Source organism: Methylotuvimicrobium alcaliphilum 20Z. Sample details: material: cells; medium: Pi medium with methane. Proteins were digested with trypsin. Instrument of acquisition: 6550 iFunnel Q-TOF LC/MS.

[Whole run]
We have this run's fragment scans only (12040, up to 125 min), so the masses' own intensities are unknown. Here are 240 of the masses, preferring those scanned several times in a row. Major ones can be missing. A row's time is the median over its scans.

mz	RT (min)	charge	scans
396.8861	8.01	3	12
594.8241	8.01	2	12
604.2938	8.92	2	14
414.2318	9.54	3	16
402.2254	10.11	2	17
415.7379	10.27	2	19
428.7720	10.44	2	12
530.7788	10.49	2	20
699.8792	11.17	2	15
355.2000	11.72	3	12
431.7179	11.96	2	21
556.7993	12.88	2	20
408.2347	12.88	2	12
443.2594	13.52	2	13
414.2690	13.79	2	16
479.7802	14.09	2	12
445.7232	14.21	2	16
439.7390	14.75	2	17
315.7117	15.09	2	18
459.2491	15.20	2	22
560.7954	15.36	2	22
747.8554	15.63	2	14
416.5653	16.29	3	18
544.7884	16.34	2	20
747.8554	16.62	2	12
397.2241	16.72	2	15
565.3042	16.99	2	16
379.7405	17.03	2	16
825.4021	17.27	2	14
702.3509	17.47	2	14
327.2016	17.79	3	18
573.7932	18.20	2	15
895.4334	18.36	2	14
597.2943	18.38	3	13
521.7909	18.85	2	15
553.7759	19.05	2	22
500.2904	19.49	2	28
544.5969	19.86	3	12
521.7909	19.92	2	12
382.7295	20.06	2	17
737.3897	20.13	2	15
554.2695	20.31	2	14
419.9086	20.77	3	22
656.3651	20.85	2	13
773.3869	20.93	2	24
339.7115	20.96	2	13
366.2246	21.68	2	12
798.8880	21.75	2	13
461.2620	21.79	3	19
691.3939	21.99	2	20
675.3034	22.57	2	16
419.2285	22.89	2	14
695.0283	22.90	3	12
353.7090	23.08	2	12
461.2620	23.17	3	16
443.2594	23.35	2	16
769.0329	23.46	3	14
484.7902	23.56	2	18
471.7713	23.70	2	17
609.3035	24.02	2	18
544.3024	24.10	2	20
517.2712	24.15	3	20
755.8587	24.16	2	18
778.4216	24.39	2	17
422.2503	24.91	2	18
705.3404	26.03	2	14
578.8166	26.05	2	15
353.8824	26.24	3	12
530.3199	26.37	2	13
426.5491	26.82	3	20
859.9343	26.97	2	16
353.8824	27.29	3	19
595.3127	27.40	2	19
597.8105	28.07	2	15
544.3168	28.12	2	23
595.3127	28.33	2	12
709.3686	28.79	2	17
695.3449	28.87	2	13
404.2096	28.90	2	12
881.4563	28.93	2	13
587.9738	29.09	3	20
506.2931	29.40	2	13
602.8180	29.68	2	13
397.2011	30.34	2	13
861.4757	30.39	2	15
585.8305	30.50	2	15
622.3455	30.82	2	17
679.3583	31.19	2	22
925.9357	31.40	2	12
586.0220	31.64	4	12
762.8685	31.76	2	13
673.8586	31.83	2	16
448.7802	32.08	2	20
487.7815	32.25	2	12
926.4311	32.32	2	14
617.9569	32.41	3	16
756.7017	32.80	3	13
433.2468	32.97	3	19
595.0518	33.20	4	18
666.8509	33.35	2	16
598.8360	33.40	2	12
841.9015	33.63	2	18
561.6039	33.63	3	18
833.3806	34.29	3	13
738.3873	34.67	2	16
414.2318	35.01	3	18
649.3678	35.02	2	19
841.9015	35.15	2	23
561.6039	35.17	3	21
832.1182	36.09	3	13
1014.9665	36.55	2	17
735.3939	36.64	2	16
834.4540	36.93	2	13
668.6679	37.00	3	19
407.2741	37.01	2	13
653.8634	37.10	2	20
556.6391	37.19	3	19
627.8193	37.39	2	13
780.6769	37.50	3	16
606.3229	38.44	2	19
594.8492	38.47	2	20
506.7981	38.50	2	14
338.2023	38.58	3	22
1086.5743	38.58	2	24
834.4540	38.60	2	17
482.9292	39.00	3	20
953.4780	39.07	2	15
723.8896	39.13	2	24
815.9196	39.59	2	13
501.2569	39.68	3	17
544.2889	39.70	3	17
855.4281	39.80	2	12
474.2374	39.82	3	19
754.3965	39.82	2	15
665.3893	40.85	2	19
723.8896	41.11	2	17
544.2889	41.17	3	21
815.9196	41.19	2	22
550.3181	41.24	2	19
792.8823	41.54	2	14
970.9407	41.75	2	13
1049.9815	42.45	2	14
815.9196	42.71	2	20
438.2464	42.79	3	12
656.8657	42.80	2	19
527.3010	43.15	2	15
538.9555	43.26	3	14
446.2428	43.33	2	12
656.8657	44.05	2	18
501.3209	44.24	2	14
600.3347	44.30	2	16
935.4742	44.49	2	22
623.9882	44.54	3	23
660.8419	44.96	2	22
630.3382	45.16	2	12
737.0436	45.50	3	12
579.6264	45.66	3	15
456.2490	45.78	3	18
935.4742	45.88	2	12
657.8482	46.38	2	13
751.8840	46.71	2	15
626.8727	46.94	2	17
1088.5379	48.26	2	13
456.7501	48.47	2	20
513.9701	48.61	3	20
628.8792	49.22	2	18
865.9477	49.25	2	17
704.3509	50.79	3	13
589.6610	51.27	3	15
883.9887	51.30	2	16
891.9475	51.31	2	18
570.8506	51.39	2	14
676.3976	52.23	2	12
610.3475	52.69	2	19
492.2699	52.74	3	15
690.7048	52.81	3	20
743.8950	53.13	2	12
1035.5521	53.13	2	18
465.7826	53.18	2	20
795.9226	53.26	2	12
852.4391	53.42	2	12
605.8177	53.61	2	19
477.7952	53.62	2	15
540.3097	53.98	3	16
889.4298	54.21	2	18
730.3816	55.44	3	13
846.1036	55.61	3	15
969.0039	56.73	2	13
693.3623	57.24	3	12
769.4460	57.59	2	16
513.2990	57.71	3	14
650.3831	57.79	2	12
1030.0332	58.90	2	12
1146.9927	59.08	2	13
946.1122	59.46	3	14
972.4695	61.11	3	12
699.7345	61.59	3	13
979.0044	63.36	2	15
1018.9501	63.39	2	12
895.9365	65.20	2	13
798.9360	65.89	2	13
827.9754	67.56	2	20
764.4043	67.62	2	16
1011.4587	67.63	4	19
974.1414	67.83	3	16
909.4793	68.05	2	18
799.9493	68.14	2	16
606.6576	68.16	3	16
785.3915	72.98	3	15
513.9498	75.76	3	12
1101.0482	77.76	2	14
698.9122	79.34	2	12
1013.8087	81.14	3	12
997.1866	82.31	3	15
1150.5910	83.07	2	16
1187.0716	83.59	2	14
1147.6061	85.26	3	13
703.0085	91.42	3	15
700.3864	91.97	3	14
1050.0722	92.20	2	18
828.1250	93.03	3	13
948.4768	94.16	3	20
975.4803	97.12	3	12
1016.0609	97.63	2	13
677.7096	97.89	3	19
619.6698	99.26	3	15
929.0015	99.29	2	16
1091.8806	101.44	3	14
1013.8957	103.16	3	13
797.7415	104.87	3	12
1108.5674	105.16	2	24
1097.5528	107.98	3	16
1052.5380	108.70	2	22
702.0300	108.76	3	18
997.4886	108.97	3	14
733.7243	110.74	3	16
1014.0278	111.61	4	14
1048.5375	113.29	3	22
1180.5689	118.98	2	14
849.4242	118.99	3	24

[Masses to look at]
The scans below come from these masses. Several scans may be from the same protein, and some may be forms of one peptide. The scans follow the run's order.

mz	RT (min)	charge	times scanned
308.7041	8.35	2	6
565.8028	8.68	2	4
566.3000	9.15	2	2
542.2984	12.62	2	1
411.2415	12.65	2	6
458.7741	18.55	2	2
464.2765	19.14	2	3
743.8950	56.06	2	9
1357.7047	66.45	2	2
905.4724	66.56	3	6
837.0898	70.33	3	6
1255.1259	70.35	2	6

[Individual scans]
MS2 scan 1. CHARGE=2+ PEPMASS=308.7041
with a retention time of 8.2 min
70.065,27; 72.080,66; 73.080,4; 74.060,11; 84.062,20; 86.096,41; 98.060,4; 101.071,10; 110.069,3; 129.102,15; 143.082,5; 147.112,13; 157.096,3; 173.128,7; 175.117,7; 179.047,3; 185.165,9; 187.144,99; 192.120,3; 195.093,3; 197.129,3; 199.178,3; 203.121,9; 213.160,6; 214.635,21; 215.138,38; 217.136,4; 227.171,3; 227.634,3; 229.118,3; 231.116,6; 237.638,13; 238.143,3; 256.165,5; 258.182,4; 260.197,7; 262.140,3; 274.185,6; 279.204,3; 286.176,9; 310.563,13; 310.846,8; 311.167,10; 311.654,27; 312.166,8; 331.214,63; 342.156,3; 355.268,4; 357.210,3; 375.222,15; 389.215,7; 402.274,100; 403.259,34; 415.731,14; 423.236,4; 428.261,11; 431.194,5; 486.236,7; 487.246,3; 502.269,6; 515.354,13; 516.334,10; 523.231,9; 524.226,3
Annotated peaks: no assignments
Matches: unassigned

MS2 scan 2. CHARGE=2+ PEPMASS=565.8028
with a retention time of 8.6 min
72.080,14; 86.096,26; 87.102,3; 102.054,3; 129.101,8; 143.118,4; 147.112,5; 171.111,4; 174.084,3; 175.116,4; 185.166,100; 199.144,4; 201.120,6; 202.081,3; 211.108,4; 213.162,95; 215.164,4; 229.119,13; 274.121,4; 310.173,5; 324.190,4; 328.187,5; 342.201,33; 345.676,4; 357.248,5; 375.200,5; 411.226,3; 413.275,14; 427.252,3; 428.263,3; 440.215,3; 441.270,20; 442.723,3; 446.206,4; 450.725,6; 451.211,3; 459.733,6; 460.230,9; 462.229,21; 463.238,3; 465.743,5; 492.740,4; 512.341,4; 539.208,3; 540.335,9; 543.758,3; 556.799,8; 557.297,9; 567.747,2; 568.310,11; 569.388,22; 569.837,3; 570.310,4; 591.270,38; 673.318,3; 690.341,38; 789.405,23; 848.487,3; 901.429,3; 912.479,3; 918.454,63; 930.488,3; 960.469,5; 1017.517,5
Annotated peaks:
ion	m/z
y1 +K	147.11
y3 +NN	375.20
y4 +S	462.23
y5 +E	591.27
y6 +V	690.34
y6²⁺	345.68
y7 +V	789.41
y8 +E	918.45
y8²⁺	459.73
y9 +V	1017.52
b2 +LV	213.16
b3 +E	342.20
b4 +V	441.27
b5 +V	540.34
y1-H2O	129.10
y6-NH3	673.32
y8-NH3	901.43
y8-H2O²⁺	450.73
y8-NH3²⁺	451.21
b3-H2O	324.19
a2	185.17
a4	413.28
a5	512.34
parent-H2O²⁺	556.80
parent-NH3²⁺	557.30
int VV	199.14
int SN	202.08
int VE-H2O	211.11
int VE	229.12
int VEV-H2O	310.17
int VEV	328.19
int VEVV	427.25
imm. V	72.08
imm. L/I	86.10
imm. E	102.05
Matches:
1) LVEVVESNNK (confidence 99%)

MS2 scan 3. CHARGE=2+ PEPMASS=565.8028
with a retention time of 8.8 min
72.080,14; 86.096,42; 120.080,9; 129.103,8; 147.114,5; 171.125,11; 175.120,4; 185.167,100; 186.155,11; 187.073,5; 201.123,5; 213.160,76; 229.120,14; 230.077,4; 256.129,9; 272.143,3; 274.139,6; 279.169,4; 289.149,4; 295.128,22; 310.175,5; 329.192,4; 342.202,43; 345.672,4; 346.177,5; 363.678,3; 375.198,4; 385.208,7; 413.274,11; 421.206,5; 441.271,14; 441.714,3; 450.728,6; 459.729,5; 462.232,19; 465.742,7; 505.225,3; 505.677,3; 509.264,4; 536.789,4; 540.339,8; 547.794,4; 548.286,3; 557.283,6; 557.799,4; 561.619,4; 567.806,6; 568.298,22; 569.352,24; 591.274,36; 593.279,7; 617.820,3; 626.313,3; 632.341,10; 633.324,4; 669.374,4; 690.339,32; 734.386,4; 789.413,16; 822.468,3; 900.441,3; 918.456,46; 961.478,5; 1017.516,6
Same precursor as scan 2 and at about the same time. Recurring here: scan 2's y4, y5, y6, y6²⁺, y7, y8, y8²⁺ and y9.
Annotated peaks:
ion	m/z
y1 +K	147.11
y3 +NN	375.20
y4 +S	462.23
y5 +E	591.27
y6 +V	690.34
y6²⁺	345.67
y7 +V	789.41
y8 +E	918.46
y8²⁺	459.73
y9 +V	1017.52
y9²⁺	509.26
b2 +LV	213.16
b3 +E	342.20
b4 +V	441.27
b5 +V	540.34
b6 +E	669.37
y1-H2O	129.10
y8-H2O	900.44
y8-H2O²⁺	450.73
a2	185.17
a4	413.27
int VE-CO	201.12
int VE	229.12
imm. V	72.08
imm. L/I	86.10
Matches:
1) LVEVVESNNK (confidence 99%)

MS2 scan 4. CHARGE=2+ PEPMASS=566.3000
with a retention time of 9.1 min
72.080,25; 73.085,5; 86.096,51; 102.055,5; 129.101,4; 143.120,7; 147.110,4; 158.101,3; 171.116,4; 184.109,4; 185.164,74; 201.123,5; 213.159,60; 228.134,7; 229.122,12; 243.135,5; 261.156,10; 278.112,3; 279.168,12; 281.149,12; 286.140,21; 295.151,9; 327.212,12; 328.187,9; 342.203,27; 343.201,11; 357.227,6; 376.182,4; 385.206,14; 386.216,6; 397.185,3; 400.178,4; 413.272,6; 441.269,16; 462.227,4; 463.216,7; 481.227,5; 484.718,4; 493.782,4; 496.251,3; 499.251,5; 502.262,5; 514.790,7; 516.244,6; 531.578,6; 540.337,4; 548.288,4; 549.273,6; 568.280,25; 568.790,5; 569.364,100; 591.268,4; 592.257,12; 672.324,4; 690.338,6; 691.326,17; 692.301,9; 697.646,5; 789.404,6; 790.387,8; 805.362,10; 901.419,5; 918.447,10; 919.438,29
Relative to scan 2, the neutral mass is about 0.99 Da heavier. Shared peaks include scan 2's b2, b3, b4, b5 and y1. Shifted by that mass: scan 2's y4 to 463.22, y5 to 592.26, y6 to 691.33, y7 to 790.39, y8 to 919.44.
Annotated peaks:
ion	m/z
y1 +K	147.11
y2 +N	261.16
y3 +N[Deamidated]	376.18
y4 +S	463.22
y5 +E	592.26
y6 +V	691.33
y7 +V	790.39
y8 +E	919.44
b2 +LV	213.16
b3 +E	342.20
b4 +V	441.27
b5 +V	540.34
y1-H2O	129.10
y8-H2O	901.42
a2	185.16
a4	413.27
int VEV	328.19
imm. V	72.08
imm. L/I	86.10
imm. E	102.06
imm. V+i	73.09
Matches:
1) LVEVVESN[Deamidated]NK (confidence 90%)
2) LVEVVESNN[Deamidated]K (confidence 5%)

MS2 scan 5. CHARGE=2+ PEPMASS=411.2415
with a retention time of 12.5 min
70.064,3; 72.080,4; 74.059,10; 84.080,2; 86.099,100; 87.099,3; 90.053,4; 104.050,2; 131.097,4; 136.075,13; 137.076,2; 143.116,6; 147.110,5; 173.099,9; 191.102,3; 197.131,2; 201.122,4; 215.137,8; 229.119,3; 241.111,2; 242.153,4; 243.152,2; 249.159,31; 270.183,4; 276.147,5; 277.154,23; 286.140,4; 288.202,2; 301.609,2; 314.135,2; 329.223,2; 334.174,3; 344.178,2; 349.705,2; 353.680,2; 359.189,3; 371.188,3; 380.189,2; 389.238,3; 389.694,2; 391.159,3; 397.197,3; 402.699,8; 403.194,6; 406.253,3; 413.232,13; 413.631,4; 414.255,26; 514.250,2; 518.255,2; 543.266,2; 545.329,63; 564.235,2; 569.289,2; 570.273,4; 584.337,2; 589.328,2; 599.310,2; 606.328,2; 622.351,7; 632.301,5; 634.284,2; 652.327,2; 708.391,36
Annotated peaks:
ion	m/z
y1 +K	147.11
y3 +LE	389.24
y5 +GV	545.33
y6 +Y	708.39
b2 +IY	277.15
b3 +G	334.17
a2	249.16
int GVL	270.18
imm. V	72.08
imm. K-NH3	84.08
imm. Y	136.08
imm. Y+i	137.08
Matches:
1) IYGVLEK (confidence 95%)

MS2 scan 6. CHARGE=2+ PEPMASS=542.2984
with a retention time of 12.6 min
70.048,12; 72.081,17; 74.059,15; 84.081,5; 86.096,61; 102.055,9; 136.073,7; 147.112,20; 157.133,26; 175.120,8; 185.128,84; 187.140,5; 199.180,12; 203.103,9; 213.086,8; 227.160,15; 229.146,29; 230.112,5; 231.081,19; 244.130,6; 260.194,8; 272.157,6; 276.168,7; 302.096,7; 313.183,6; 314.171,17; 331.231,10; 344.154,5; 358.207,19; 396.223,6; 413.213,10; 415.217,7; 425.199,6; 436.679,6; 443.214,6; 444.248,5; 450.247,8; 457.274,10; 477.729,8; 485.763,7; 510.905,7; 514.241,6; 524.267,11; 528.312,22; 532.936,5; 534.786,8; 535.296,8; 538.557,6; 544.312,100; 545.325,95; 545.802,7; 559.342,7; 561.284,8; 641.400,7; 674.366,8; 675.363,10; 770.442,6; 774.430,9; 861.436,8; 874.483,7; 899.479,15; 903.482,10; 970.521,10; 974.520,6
Annotated peaks:
ion	m/z
y1 +K	147.11
y3 +NP	358.21
y4 +V	457.27
y5 +A	528.31
y6 +L	641.40
y7 +E	770.44
y8 +E	899.48
y8²⁺	450.25
y9 +A	970.52
y9²⁺	485.76
b2 +IA	185.13
b3 +E	314.17
b4 +E	443.21
b4-H2O	425.20
a2	157.13
a4	415.22
imm. V	72.08
imm. K-NH3	84.08
imm. L/I	86.10
imm. E	102.06
Matches:
1) IAEELAVNPK (confidence 90%)

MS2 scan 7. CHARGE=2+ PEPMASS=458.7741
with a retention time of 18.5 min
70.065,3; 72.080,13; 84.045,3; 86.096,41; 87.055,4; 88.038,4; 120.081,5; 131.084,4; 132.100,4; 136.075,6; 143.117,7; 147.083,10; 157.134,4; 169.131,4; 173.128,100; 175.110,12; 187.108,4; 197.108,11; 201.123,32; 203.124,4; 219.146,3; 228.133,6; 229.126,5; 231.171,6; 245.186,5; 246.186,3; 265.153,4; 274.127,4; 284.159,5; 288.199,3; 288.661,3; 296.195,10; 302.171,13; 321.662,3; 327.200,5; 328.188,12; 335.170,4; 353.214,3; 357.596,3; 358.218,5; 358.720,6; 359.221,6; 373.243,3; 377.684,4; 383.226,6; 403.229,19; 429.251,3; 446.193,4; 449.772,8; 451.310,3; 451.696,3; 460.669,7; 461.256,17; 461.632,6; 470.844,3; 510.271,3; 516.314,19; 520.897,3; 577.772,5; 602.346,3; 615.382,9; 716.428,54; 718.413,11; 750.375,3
Annotated peaks:
ion	m/z
y3 +VER	403.23
y4 +L	516.31
y5 +V	615.38
y6 +T	716.43
y6²⁺	358.72
b2 +SI	201.12
b3 +T	302.17
b3-H2O	284.16
b4-H2O	383.23
a2	173.13
parent-H2O²⁺	449.77
imm. V	72.08
imm. E-H2O	84.05
imm. L/I	86.10
Matches:
1) SITVLVER (confidence 99%)

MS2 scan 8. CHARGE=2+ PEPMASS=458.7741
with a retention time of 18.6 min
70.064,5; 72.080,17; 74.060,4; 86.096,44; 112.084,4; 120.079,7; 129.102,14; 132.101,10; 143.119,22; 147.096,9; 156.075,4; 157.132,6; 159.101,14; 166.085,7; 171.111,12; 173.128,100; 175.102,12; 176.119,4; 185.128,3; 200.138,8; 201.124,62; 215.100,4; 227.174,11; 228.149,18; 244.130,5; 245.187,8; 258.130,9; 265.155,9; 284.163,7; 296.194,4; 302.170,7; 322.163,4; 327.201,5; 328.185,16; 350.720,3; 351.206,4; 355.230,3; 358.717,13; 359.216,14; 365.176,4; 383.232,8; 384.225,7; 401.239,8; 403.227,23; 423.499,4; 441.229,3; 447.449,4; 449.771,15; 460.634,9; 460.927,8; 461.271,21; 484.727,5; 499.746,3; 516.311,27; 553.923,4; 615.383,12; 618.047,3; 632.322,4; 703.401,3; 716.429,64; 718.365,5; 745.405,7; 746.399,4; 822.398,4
Same precursor as scan 7 and at about the same time. The peaks in common include scan 7's b2, b3, y3, y4, y5, y6 and y6²⁺.
Annotated peaks:
ion	m/z
y3 +VER	403.23
y4 +L	516.31
y5 +V	615.38
y6 +T	716.43
y6²⁺	358.72
b2 +SI	201.12
b3 +T	302.17
b4 +V	401.24
b3-H2O	284.16
b4-H2O	383.23
a2	173.13
parent-H2O²⁺	449.77
imm. V	72.08
imm. T	74.06
imm. L/I	86.10
Matches:
1) SITVLVER (confidence 98%)

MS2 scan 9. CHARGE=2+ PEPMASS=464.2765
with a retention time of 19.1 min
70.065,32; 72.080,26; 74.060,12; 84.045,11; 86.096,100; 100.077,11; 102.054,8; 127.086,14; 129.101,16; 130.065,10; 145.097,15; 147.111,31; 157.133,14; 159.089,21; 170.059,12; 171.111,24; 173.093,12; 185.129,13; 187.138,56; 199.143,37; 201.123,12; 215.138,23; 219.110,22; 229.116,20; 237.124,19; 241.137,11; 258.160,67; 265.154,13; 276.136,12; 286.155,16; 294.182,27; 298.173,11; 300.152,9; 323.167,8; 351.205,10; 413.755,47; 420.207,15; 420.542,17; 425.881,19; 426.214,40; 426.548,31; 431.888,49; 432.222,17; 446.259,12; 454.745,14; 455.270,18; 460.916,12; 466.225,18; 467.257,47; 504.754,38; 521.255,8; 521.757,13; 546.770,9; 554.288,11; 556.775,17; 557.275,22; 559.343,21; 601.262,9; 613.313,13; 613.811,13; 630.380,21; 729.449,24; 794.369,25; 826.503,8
Annotated peaks:
ion	m/z
y1 +K	147.11
y4 +DAI	446.26
y5 +L	559.34
y6 +A	630.38
y7 +V	729.45
y8 +P	826.50
y8²⁺	413.76
b3 +TPV	298.17
y1-H2O	129.10
b4-H2O	351.21
a1	74.06
a2	171.11
parent-H2O²⁺	455.27
int ALD	300.15
imm. P	70.07
imm. V	72.08
imm. L/I	86.10
Matches:
1) TPVALDAIK (confidence 99%)

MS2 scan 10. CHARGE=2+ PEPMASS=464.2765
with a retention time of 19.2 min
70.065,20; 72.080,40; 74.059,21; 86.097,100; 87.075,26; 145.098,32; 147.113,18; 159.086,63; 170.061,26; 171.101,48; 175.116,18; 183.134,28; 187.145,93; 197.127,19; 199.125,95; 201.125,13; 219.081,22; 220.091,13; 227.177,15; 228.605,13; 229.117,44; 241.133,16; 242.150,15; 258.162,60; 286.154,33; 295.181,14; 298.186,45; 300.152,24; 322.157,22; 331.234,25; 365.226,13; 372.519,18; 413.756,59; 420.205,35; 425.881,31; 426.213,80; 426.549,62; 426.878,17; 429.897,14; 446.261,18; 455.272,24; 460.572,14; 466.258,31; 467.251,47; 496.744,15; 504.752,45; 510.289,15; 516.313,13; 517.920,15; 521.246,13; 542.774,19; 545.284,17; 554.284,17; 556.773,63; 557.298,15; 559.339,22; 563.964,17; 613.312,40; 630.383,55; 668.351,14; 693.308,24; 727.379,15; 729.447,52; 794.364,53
The same precursor as scan 9 and at about the same time. The peaks in common include scan 9's y1, y4, y5, y6, y7 and y8²⁺.
Annotated peaks:
ion	m/z
y1 +K	147.11
y3 +AI	331.23
y4 +D	446.26
y5 +L	559.34
y6 +A	630.38
y7 +V	729.45
y7²⁺	365.23
y8²⁺ +P	413.76
b7	668.35
a1	74.06
parent-H2O²⁺	455.27
imm. P	70.07
imm. V	72.08
imm. L/I	86.10
Matches:
1) TPVALDAIK (confidence 99%)

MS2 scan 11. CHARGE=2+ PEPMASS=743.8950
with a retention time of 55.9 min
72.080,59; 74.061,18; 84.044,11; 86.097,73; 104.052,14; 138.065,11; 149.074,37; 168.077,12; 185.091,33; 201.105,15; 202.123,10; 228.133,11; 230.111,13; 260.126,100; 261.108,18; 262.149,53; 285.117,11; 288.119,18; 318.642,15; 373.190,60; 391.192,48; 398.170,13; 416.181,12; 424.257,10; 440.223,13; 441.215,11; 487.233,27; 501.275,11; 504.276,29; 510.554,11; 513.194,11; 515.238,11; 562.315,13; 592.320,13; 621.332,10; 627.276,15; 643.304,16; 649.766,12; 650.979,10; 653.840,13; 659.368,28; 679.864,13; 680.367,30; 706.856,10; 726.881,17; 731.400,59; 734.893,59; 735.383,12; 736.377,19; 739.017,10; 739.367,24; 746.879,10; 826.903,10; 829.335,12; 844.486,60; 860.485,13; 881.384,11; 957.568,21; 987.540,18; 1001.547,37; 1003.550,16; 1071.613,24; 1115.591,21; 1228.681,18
Annotated peaks:
ion	m/z
y2 +SR	262.15
y3 +E	391.19
y4 +L	504.28
y6 +NL	731.40
y7 +L	844.49
y8 +L	957.57
y9 +N	1071.61
y12²⁺ +TGE	679.86
b3 +GAT	230.11
b7	643.30
y10-NH3²⁺	592.32
b5-H2O	398.17
b6-NH3	513.19
parent-H2O²⁺	734.89
parent-NH3²⁺	735.38
int NL	228.13
int TGE	288.12
imm. T	74.06
imm. E-H2O	84.04
imm. L/I	86.10
Matches:
1) GATGENLLNLLESR (confidence 99%)
Further peaks fit a co-eluting peptide: MQLNPSEISDLIK/2 at m/z 744.39, with b3 373.19, b4 487.23, y9 1001.55, y10 1115.59, y11 1228.68

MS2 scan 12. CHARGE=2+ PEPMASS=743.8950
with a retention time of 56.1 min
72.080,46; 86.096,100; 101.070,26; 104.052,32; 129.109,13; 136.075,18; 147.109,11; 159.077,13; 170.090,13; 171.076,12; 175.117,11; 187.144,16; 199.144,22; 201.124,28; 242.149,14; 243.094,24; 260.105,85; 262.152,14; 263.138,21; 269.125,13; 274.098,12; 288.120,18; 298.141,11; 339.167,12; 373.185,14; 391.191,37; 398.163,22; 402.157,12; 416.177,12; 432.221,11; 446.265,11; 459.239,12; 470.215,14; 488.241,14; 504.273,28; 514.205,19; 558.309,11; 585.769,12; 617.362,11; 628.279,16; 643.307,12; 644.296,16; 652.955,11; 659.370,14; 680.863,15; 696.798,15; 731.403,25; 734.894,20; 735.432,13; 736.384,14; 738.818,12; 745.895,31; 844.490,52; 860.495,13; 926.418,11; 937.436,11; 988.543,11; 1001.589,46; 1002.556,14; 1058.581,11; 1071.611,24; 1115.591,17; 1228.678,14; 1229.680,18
The same precursor as scan 11 and at about the same time. Recurring here: that scan's b7, y2, y3, y4, y6, y7 and y9.
Annotated peaks:
ion	m/z
y1 +R	175.12
y2 +S	262.15
y3 +E	391.19
y4 +L	504.27
y5 +L	617.36
y6 +N	731.40
y7 +L	844.49
y9 +NL	1071.61
b5	416.18
b7 +NL	643.31
y3-H2O	373.19
b4-H2O	269.13
b5-H2O	398.16
a2	101.07
parent-H2O²⁺	734.89
int TGE	288.12
imm. L/I	86.10
Matches:
1) GATGENLLNLLESR (confidence 99%)

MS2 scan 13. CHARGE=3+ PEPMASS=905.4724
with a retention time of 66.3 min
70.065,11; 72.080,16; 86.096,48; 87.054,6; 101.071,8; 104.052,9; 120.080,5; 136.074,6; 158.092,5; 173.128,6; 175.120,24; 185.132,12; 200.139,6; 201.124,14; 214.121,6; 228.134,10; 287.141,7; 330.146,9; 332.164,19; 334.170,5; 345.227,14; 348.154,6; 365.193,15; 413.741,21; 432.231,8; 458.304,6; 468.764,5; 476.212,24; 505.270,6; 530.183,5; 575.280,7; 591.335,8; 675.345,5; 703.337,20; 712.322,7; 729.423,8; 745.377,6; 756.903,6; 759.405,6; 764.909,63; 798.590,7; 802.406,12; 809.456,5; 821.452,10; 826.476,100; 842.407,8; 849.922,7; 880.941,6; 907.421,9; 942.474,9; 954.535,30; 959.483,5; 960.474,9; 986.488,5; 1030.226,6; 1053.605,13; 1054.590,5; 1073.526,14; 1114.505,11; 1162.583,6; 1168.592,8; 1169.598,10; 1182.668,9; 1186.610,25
Annotated peaks:
ion	m/z
y1 +R	175.12
y3 +GI	345.23
y4 +I	458.30
y7 +GDV	729.42
y8 +P	826.48
y8²⁺	413.74
y9 +Q	954.54
y10 +V	1053.61
y11²⁺ +Q	591.34
y14²⁺ +PSY	764.91
y15²⁺ +I	821.45
b2 +SI	201.12
b3 +M	332.16
b9	959.48
b10 +N	1073.53
b11 +I	1186.61
y1-NH3	158.09
y8-NH3	809.46
y9-H2O²⁺	468.76
b8-H2O	842.41
b11-H2O	1168.59
b11-NH3	1169.60
a2	173.13
int NI-CO	200.14
int NI	228.13
int PSY-H2O	330.15
int PSY	348.15
int PSYQ	476.21
int PSYQV	575.28
int PSYQVQ	703.34
imm. P	70.07
imm. V	72.08
imm. L/I	86.10
imm. N	87.05
imm. Q	101.07
imm. M	104.05
imm. Y	136.07
Matches:
1) SIMVNDSLVNIPSYQVQPGDVIGIR (confidence 99%)

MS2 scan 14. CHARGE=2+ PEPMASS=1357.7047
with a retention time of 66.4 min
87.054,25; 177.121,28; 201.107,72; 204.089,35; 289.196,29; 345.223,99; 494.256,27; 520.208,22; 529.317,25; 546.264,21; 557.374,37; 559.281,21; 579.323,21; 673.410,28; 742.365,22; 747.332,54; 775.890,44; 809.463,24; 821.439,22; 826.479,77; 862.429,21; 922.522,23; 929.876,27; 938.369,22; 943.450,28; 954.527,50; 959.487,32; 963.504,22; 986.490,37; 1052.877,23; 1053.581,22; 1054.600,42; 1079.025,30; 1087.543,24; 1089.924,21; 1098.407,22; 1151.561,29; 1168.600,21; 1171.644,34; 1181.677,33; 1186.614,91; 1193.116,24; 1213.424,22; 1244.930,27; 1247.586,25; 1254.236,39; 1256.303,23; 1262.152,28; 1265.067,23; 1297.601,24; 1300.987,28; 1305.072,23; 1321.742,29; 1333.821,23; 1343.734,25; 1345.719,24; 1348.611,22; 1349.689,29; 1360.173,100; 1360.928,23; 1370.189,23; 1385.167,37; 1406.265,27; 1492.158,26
Same neutral mass as scan 13, in a different charge state and at about the same time. Recurring here: that scan's b9, b11, y3, y8, y9 and y15²⁺.
Annotated peaks:
ion	m/z
y3 +GIR	345.22
y5 +VI	557.37
y8 +PGD	826.48
y9 +Q	954.53
y11 +QV	1181.68
y15²⁺	821.44
b7	747.33
b9 +LV	959.49
b11 +NI	1186.61
y8-NH3	809.46
b11-H2O	1168.60
imm. N	87.05
Matches:
1) SIMVNDSLVNIPSYQVQPGDVIGIR (confidence 90%)

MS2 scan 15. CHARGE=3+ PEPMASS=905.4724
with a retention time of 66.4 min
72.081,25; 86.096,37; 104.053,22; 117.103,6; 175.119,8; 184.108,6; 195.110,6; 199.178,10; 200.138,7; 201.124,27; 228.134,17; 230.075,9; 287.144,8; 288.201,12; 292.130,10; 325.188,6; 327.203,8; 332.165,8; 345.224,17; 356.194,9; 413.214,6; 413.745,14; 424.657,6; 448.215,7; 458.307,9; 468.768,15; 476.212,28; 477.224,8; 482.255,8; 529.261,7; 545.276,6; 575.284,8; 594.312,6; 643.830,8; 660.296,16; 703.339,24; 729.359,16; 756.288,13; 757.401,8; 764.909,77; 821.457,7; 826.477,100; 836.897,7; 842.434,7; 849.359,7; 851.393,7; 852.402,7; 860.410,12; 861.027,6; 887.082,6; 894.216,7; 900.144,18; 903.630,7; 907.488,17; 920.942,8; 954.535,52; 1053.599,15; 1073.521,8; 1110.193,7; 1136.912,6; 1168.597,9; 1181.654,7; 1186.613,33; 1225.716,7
Same precursor as scan 13 and at about the same time. Shared peaks include scan 13's y3, y4, y8, y8²⁺, y9, y10, y14²⁺ and y15²⁺.
Annotated peaks:
ion	m/z
y1 +R	175.12
y2 +I	288.20
y3 +G	345.22
y4 +I	458.31
y8	826.48
y8²⁺	413.75
y9 +Q	954.54
y10 +V	1053.60
y11 +Q	1181.65
y14²⁺ +PSY	764.91
y15²⁺ +I	821.46
b2 +SI	201.12
b3 +M	332.17
b5 +VN	545.28
b6 +D	660.30
b8 +SL	860.41
b10 +VN	1073.52
b11 +I	1186.61
y9-H2O²⁺	468.77
b4-H2O	413.21
b11-H2O	1168.60
int NI-CO	200.14
int NI	228.13
int ND	230.08
int YQ	292.13
int NIP	325.19
int LVN	327.20
int QVQ	356.19
int PSYQ	476.21
int PSYQV	575.28
int PSYQVQ	703.34
imm. V	72.08
imm. L/I	86.10
imm. M	104.05
Matches:
1) SIMVNDSLVNIPSYQVQPGDVIGIR (confidence 99%)

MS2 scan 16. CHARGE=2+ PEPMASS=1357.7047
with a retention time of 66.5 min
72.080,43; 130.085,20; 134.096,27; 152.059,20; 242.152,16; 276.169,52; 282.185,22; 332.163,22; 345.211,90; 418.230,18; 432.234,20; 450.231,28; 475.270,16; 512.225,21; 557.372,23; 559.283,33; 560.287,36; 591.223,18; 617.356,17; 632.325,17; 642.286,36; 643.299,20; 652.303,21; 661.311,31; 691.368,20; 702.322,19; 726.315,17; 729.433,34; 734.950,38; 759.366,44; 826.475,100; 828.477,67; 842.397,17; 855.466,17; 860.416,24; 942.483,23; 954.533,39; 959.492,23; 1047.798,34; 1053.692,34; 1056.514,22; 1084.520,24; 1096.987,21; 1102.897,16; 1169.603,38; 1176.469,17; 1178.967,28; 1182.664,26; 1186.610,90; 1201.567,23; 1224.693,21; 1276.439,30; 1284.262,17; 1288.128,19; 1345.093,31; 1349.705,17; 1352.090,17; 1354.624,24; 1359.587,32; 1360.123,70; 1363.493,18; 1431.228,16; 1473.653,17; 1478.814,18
The same precursor as scan 14 and at about the same time. Recurring here: that scan's b9, b11, y5, y8 and y9.
Annotated peaks:
ion	m/z
y5	557.37
y8 +PGD	826.48
y9 +Q	954.53
b3 +SIM	332.16
b8	860.42
b9 +V	959.49
b11 +NI	1186.61
b6-H2O	642.29
b8-H2O	842.40
imm. V	72.08
Matches:
1) SIMVNDSLVNIPSYQVQPGDVIGIR (confidence 90%)

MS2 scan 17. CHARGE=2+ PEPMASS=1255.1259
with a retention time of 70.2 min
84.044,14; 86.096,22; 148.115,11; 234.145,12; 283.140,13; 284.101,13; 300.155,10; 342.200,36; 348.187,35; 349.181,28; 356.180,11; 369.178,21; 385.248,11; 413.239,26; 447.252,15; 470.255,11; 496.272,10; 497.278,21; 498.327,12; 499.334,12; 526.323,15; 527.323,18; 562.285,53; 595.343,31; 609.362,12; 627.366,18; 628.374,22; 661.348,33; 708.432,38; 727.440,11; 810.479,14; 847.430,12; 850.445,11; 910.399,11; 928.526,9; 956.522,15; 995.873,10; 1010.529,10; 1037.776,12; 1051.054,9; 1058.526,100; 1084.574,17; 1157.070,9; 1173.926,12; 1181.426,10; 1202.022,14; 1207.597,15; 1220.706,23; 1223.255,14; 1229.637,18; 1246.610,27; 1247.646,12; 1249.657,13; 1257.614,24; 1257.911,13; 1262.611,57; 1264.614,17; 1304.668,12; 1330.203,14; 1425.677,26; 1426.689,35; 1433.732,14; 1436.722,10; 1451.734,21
Annotated peaks:
ion	m/z
y2 +SK	234.15
y3 +N	348.19
y4 +V	447.25
y5 +D	562.29
y6 +V	661.35
y7 +W	847.43
y9 +PN	1058.53
y11 +GF	1262.61
y12 +Y	1425.68
b3 +IID	342.20
b4 +A	413.24
b5 +L	526.32
b6 +T	627.37
b9 +VTE	956.52
b10 +Q	1084.57
b11 +Y	1247.65
b12 +G	1304.67
b13 +F	1451.73
b6-H2O	609.36
b7-H2O	708.43
b11-H2O	1229.64
b13-H2O	1433.73
a5	498.33
a9	928.53
parent-NH3²⁺	1246.61
int IDA	300.16
imm. E-H2O	84.04
imm. L/I	86.10
y12+i	1426.69
Matches:
1) IIDALTVTEQYGFPNWVDVNSK (confidence 99%)

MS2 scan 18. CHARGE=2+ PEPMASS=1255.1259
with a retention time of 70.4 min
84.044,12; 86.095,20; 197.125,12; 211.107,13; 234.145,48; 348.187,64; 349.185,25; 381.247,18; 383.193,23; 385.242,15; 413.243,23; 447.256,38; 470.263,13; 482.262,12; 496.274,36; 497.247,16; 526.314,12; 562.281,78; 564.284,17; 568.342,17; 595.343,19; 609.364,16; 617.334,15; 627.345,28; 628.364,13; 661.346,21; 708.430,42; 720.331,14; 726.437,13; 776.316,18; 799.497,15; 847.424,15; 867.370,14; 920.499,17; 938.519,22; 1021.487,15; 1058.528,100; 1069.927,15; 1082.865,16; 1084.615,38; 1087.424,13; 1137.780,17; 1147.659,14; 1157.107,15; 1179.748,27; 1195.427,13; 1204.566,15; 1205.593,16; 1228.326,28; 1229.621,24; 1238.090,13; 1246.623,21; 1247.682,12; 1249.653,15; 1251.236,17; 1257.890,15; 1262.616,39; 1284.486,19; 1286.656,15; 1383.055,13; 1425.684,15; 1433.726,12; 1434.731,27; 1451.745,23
The same precursor as scan 17 and at about the same time. Recurring here: that scan's y3, y4, y5, y6, y7, y9, y11 and y12.
Annotated peaks:
ion	m/z
y2 +SK	234.15
y3 +N	348.19
y4 +V	447.26
y5 +D	562.28
y6 +V	661.35
y7 +W	847.42
y9 +PN	1058.53
y10 +F	1205.59
y11 +G	1262.62
y12 +Y	1425.68
b4	413.24
b5 +L	526.31
b7 +TV	726.44
b13	1451.75
b6-H2O	609.36
b7-H2O	708.43
b9-H2O	938.52
b11-H2O	1229.62
b12-H2O	1286.66
b13-H2O	1433.73
b13-NH3	1434.73
a4	385.24
parent-NH3²⁺	1246.62
int PNWV	497.25
imm. E-H2O	84.04
imm. L/I	86.10
Matches:
1) IIDALTVTEQYGFPNWVDVNSK (confidence 99%)

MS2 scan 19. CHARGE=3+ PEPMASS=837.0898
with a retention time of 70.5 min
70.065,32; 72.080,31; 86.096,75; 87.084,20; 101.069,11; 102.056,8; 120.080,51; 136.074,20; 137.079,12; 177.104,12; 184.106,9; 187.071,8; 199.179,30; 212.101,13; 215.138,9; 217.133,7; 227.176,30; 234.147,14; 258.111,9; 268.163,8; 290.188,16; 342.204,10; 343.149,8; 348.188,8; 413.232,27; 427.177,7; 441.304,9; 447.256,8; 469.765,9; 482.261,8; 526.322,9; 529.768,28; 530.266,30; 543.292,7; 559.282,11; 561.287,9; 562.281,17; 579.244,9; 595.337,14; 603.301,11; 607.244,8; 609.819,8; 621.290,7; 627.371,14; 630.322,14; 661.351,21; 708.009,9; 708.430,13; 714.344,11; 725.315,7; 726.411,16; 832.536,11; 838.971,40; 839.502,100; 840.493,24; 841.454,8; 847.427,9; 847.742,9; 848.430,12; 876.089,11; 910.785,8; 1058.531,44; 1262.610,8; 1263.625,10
Same neutral mass as scan 17, at another charge and at about the same time. The peaks in common include that scan's y2, y3, y4, y5, y6, y7, y9 and y11.
Annotated peaks:
ion	m/z
y2 +SK	234.15
y3 +N	348.19
y4 +V	447.26
y5 +D	562.28
y6 +V	661.35
y7 +W	847.43
y9 +PN	1058.53
y9²⁺	529.77
y10²⁺ +F	603.30
y11 +G	1262.61
b2 +II	227.18
b3 +D	342.20
b4 +A	413.23
b5 +L	526.32
b6 +T	627.37
b7-H2O	708.43
a2	199.18
int PN-CO	184.11
int DA	187.07
int PN	212.10
int LT	215.14
imm. P	70.07
imm. V	72.08
imm. L/I	86.10
imm. Q	101.07
imm. E	102.06
imm. F	120.08
imm. Y	136.07
y9²⁺+i	530.27
y11+i	1263.63
Matches:
1) IIDALTVTEQYGFPNWVDVNSK (confidence 99%)

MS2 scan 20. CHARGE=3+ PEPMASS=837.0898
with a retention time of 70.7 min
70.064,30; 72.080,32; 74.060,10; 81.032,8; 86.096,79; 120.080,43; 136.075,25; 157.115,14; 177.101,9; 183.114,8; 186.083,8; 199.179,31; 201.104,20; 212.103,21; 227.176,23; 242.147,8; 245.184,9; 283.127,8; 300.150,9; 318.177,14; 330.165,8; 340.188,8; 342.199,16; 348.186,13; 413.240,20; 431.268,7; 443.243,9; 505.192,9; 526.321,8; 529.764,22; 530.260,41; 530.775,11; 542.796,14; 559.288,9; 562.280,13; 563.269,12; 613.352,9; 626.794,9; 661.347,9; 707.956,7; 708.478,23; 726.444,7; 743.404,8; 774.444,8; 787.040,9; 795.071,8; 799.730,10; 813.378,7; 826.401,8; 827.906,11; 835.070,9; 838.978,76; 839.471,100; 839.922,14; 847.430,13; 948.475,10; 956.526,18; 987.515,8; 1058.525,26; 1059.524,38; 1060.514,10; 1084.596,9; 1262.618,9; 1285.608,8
Same precursor as scan 19 and at about the same time. The peaks in common include that scan's b5, y3, y5, y6, y7, y9, y9²⁺ and y11.
Annotated peaks:
ion	m/z
y1²⁺ +K	74.06
y3 +NS	348.19
y5 +DV	562.28
y6 +V	661.35
y7 +W	847.43
y9 +PN	1058.53
y9²⁺	529.76
y11 +GF	1262.62
b2 +II	227.18
b3 +D	342.20
b4 +A	413.24
b5 +L	526.32
b7 +TV	726.44
b9 +TE	956.53
b10 +Q	1084.60
a2	199.18
int PN	212.10
int VTE	330.17
imm. P	70.06
imm. V	72.08
imm. L/I	86.10
imm. F	120.08
imm. Y	136.08
Matches:
1) IIDALTVTEQYGFPNWVDVNSK (confidence 99%)

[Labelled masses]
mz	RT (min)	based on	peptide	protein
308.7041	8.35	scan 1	unknown	-
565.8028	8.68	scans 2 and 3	LVEVVESNNK	rpsQ
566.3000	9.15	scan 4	LVEVVESN[Deamidated]NK (site uncertain)	rpsQ
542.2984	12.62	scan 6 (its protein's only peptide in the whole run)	IAEELAVNPK	Transcription accessory protein TEX (G4SUA8) (rests on one peptide)
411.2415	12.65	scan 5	IYGVLEK	rpsD
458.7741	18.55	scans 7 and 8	SITVLVER	rpsQ
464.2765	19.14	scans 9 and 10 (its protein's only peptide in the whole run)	TPVALDAIK	eda (rests on one peptide)
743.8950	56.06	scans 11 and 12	GATGENLLNLLESR	rpsD
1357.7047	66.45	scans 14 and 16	SIMVNDSLVNIPSYQVQPGDVIGIR	rpsD
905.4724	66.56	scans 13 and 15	SIMVNDSLVNIPSYQVQPGDVIGIR	rpsD
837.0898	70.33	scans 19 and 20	IIDALTVTEQYGFPNWVDVNSK	rpsD
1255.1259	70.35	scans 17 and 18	IIDALTVTEQYGFPNWVDVNSK	rpsD

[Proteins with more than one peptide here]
- Scans 2, 3, 4, 7 and 8: 2 peptides of Small ribosomal subunit protein uS17 (rpsQ, G4STK9). These scans cover residues 23-30 and 78-87 of its 87 residues.
- Scans 5, 11, 12, 13, 14, 15, 16, 17, 18, 19 and 20: 4 peptides of Small ribosomal subunit protein uS4 (rpsD, G4STJ5). These scans cover residues 64-70, 84-97, 122-146 and 155-176 of its 206 residues.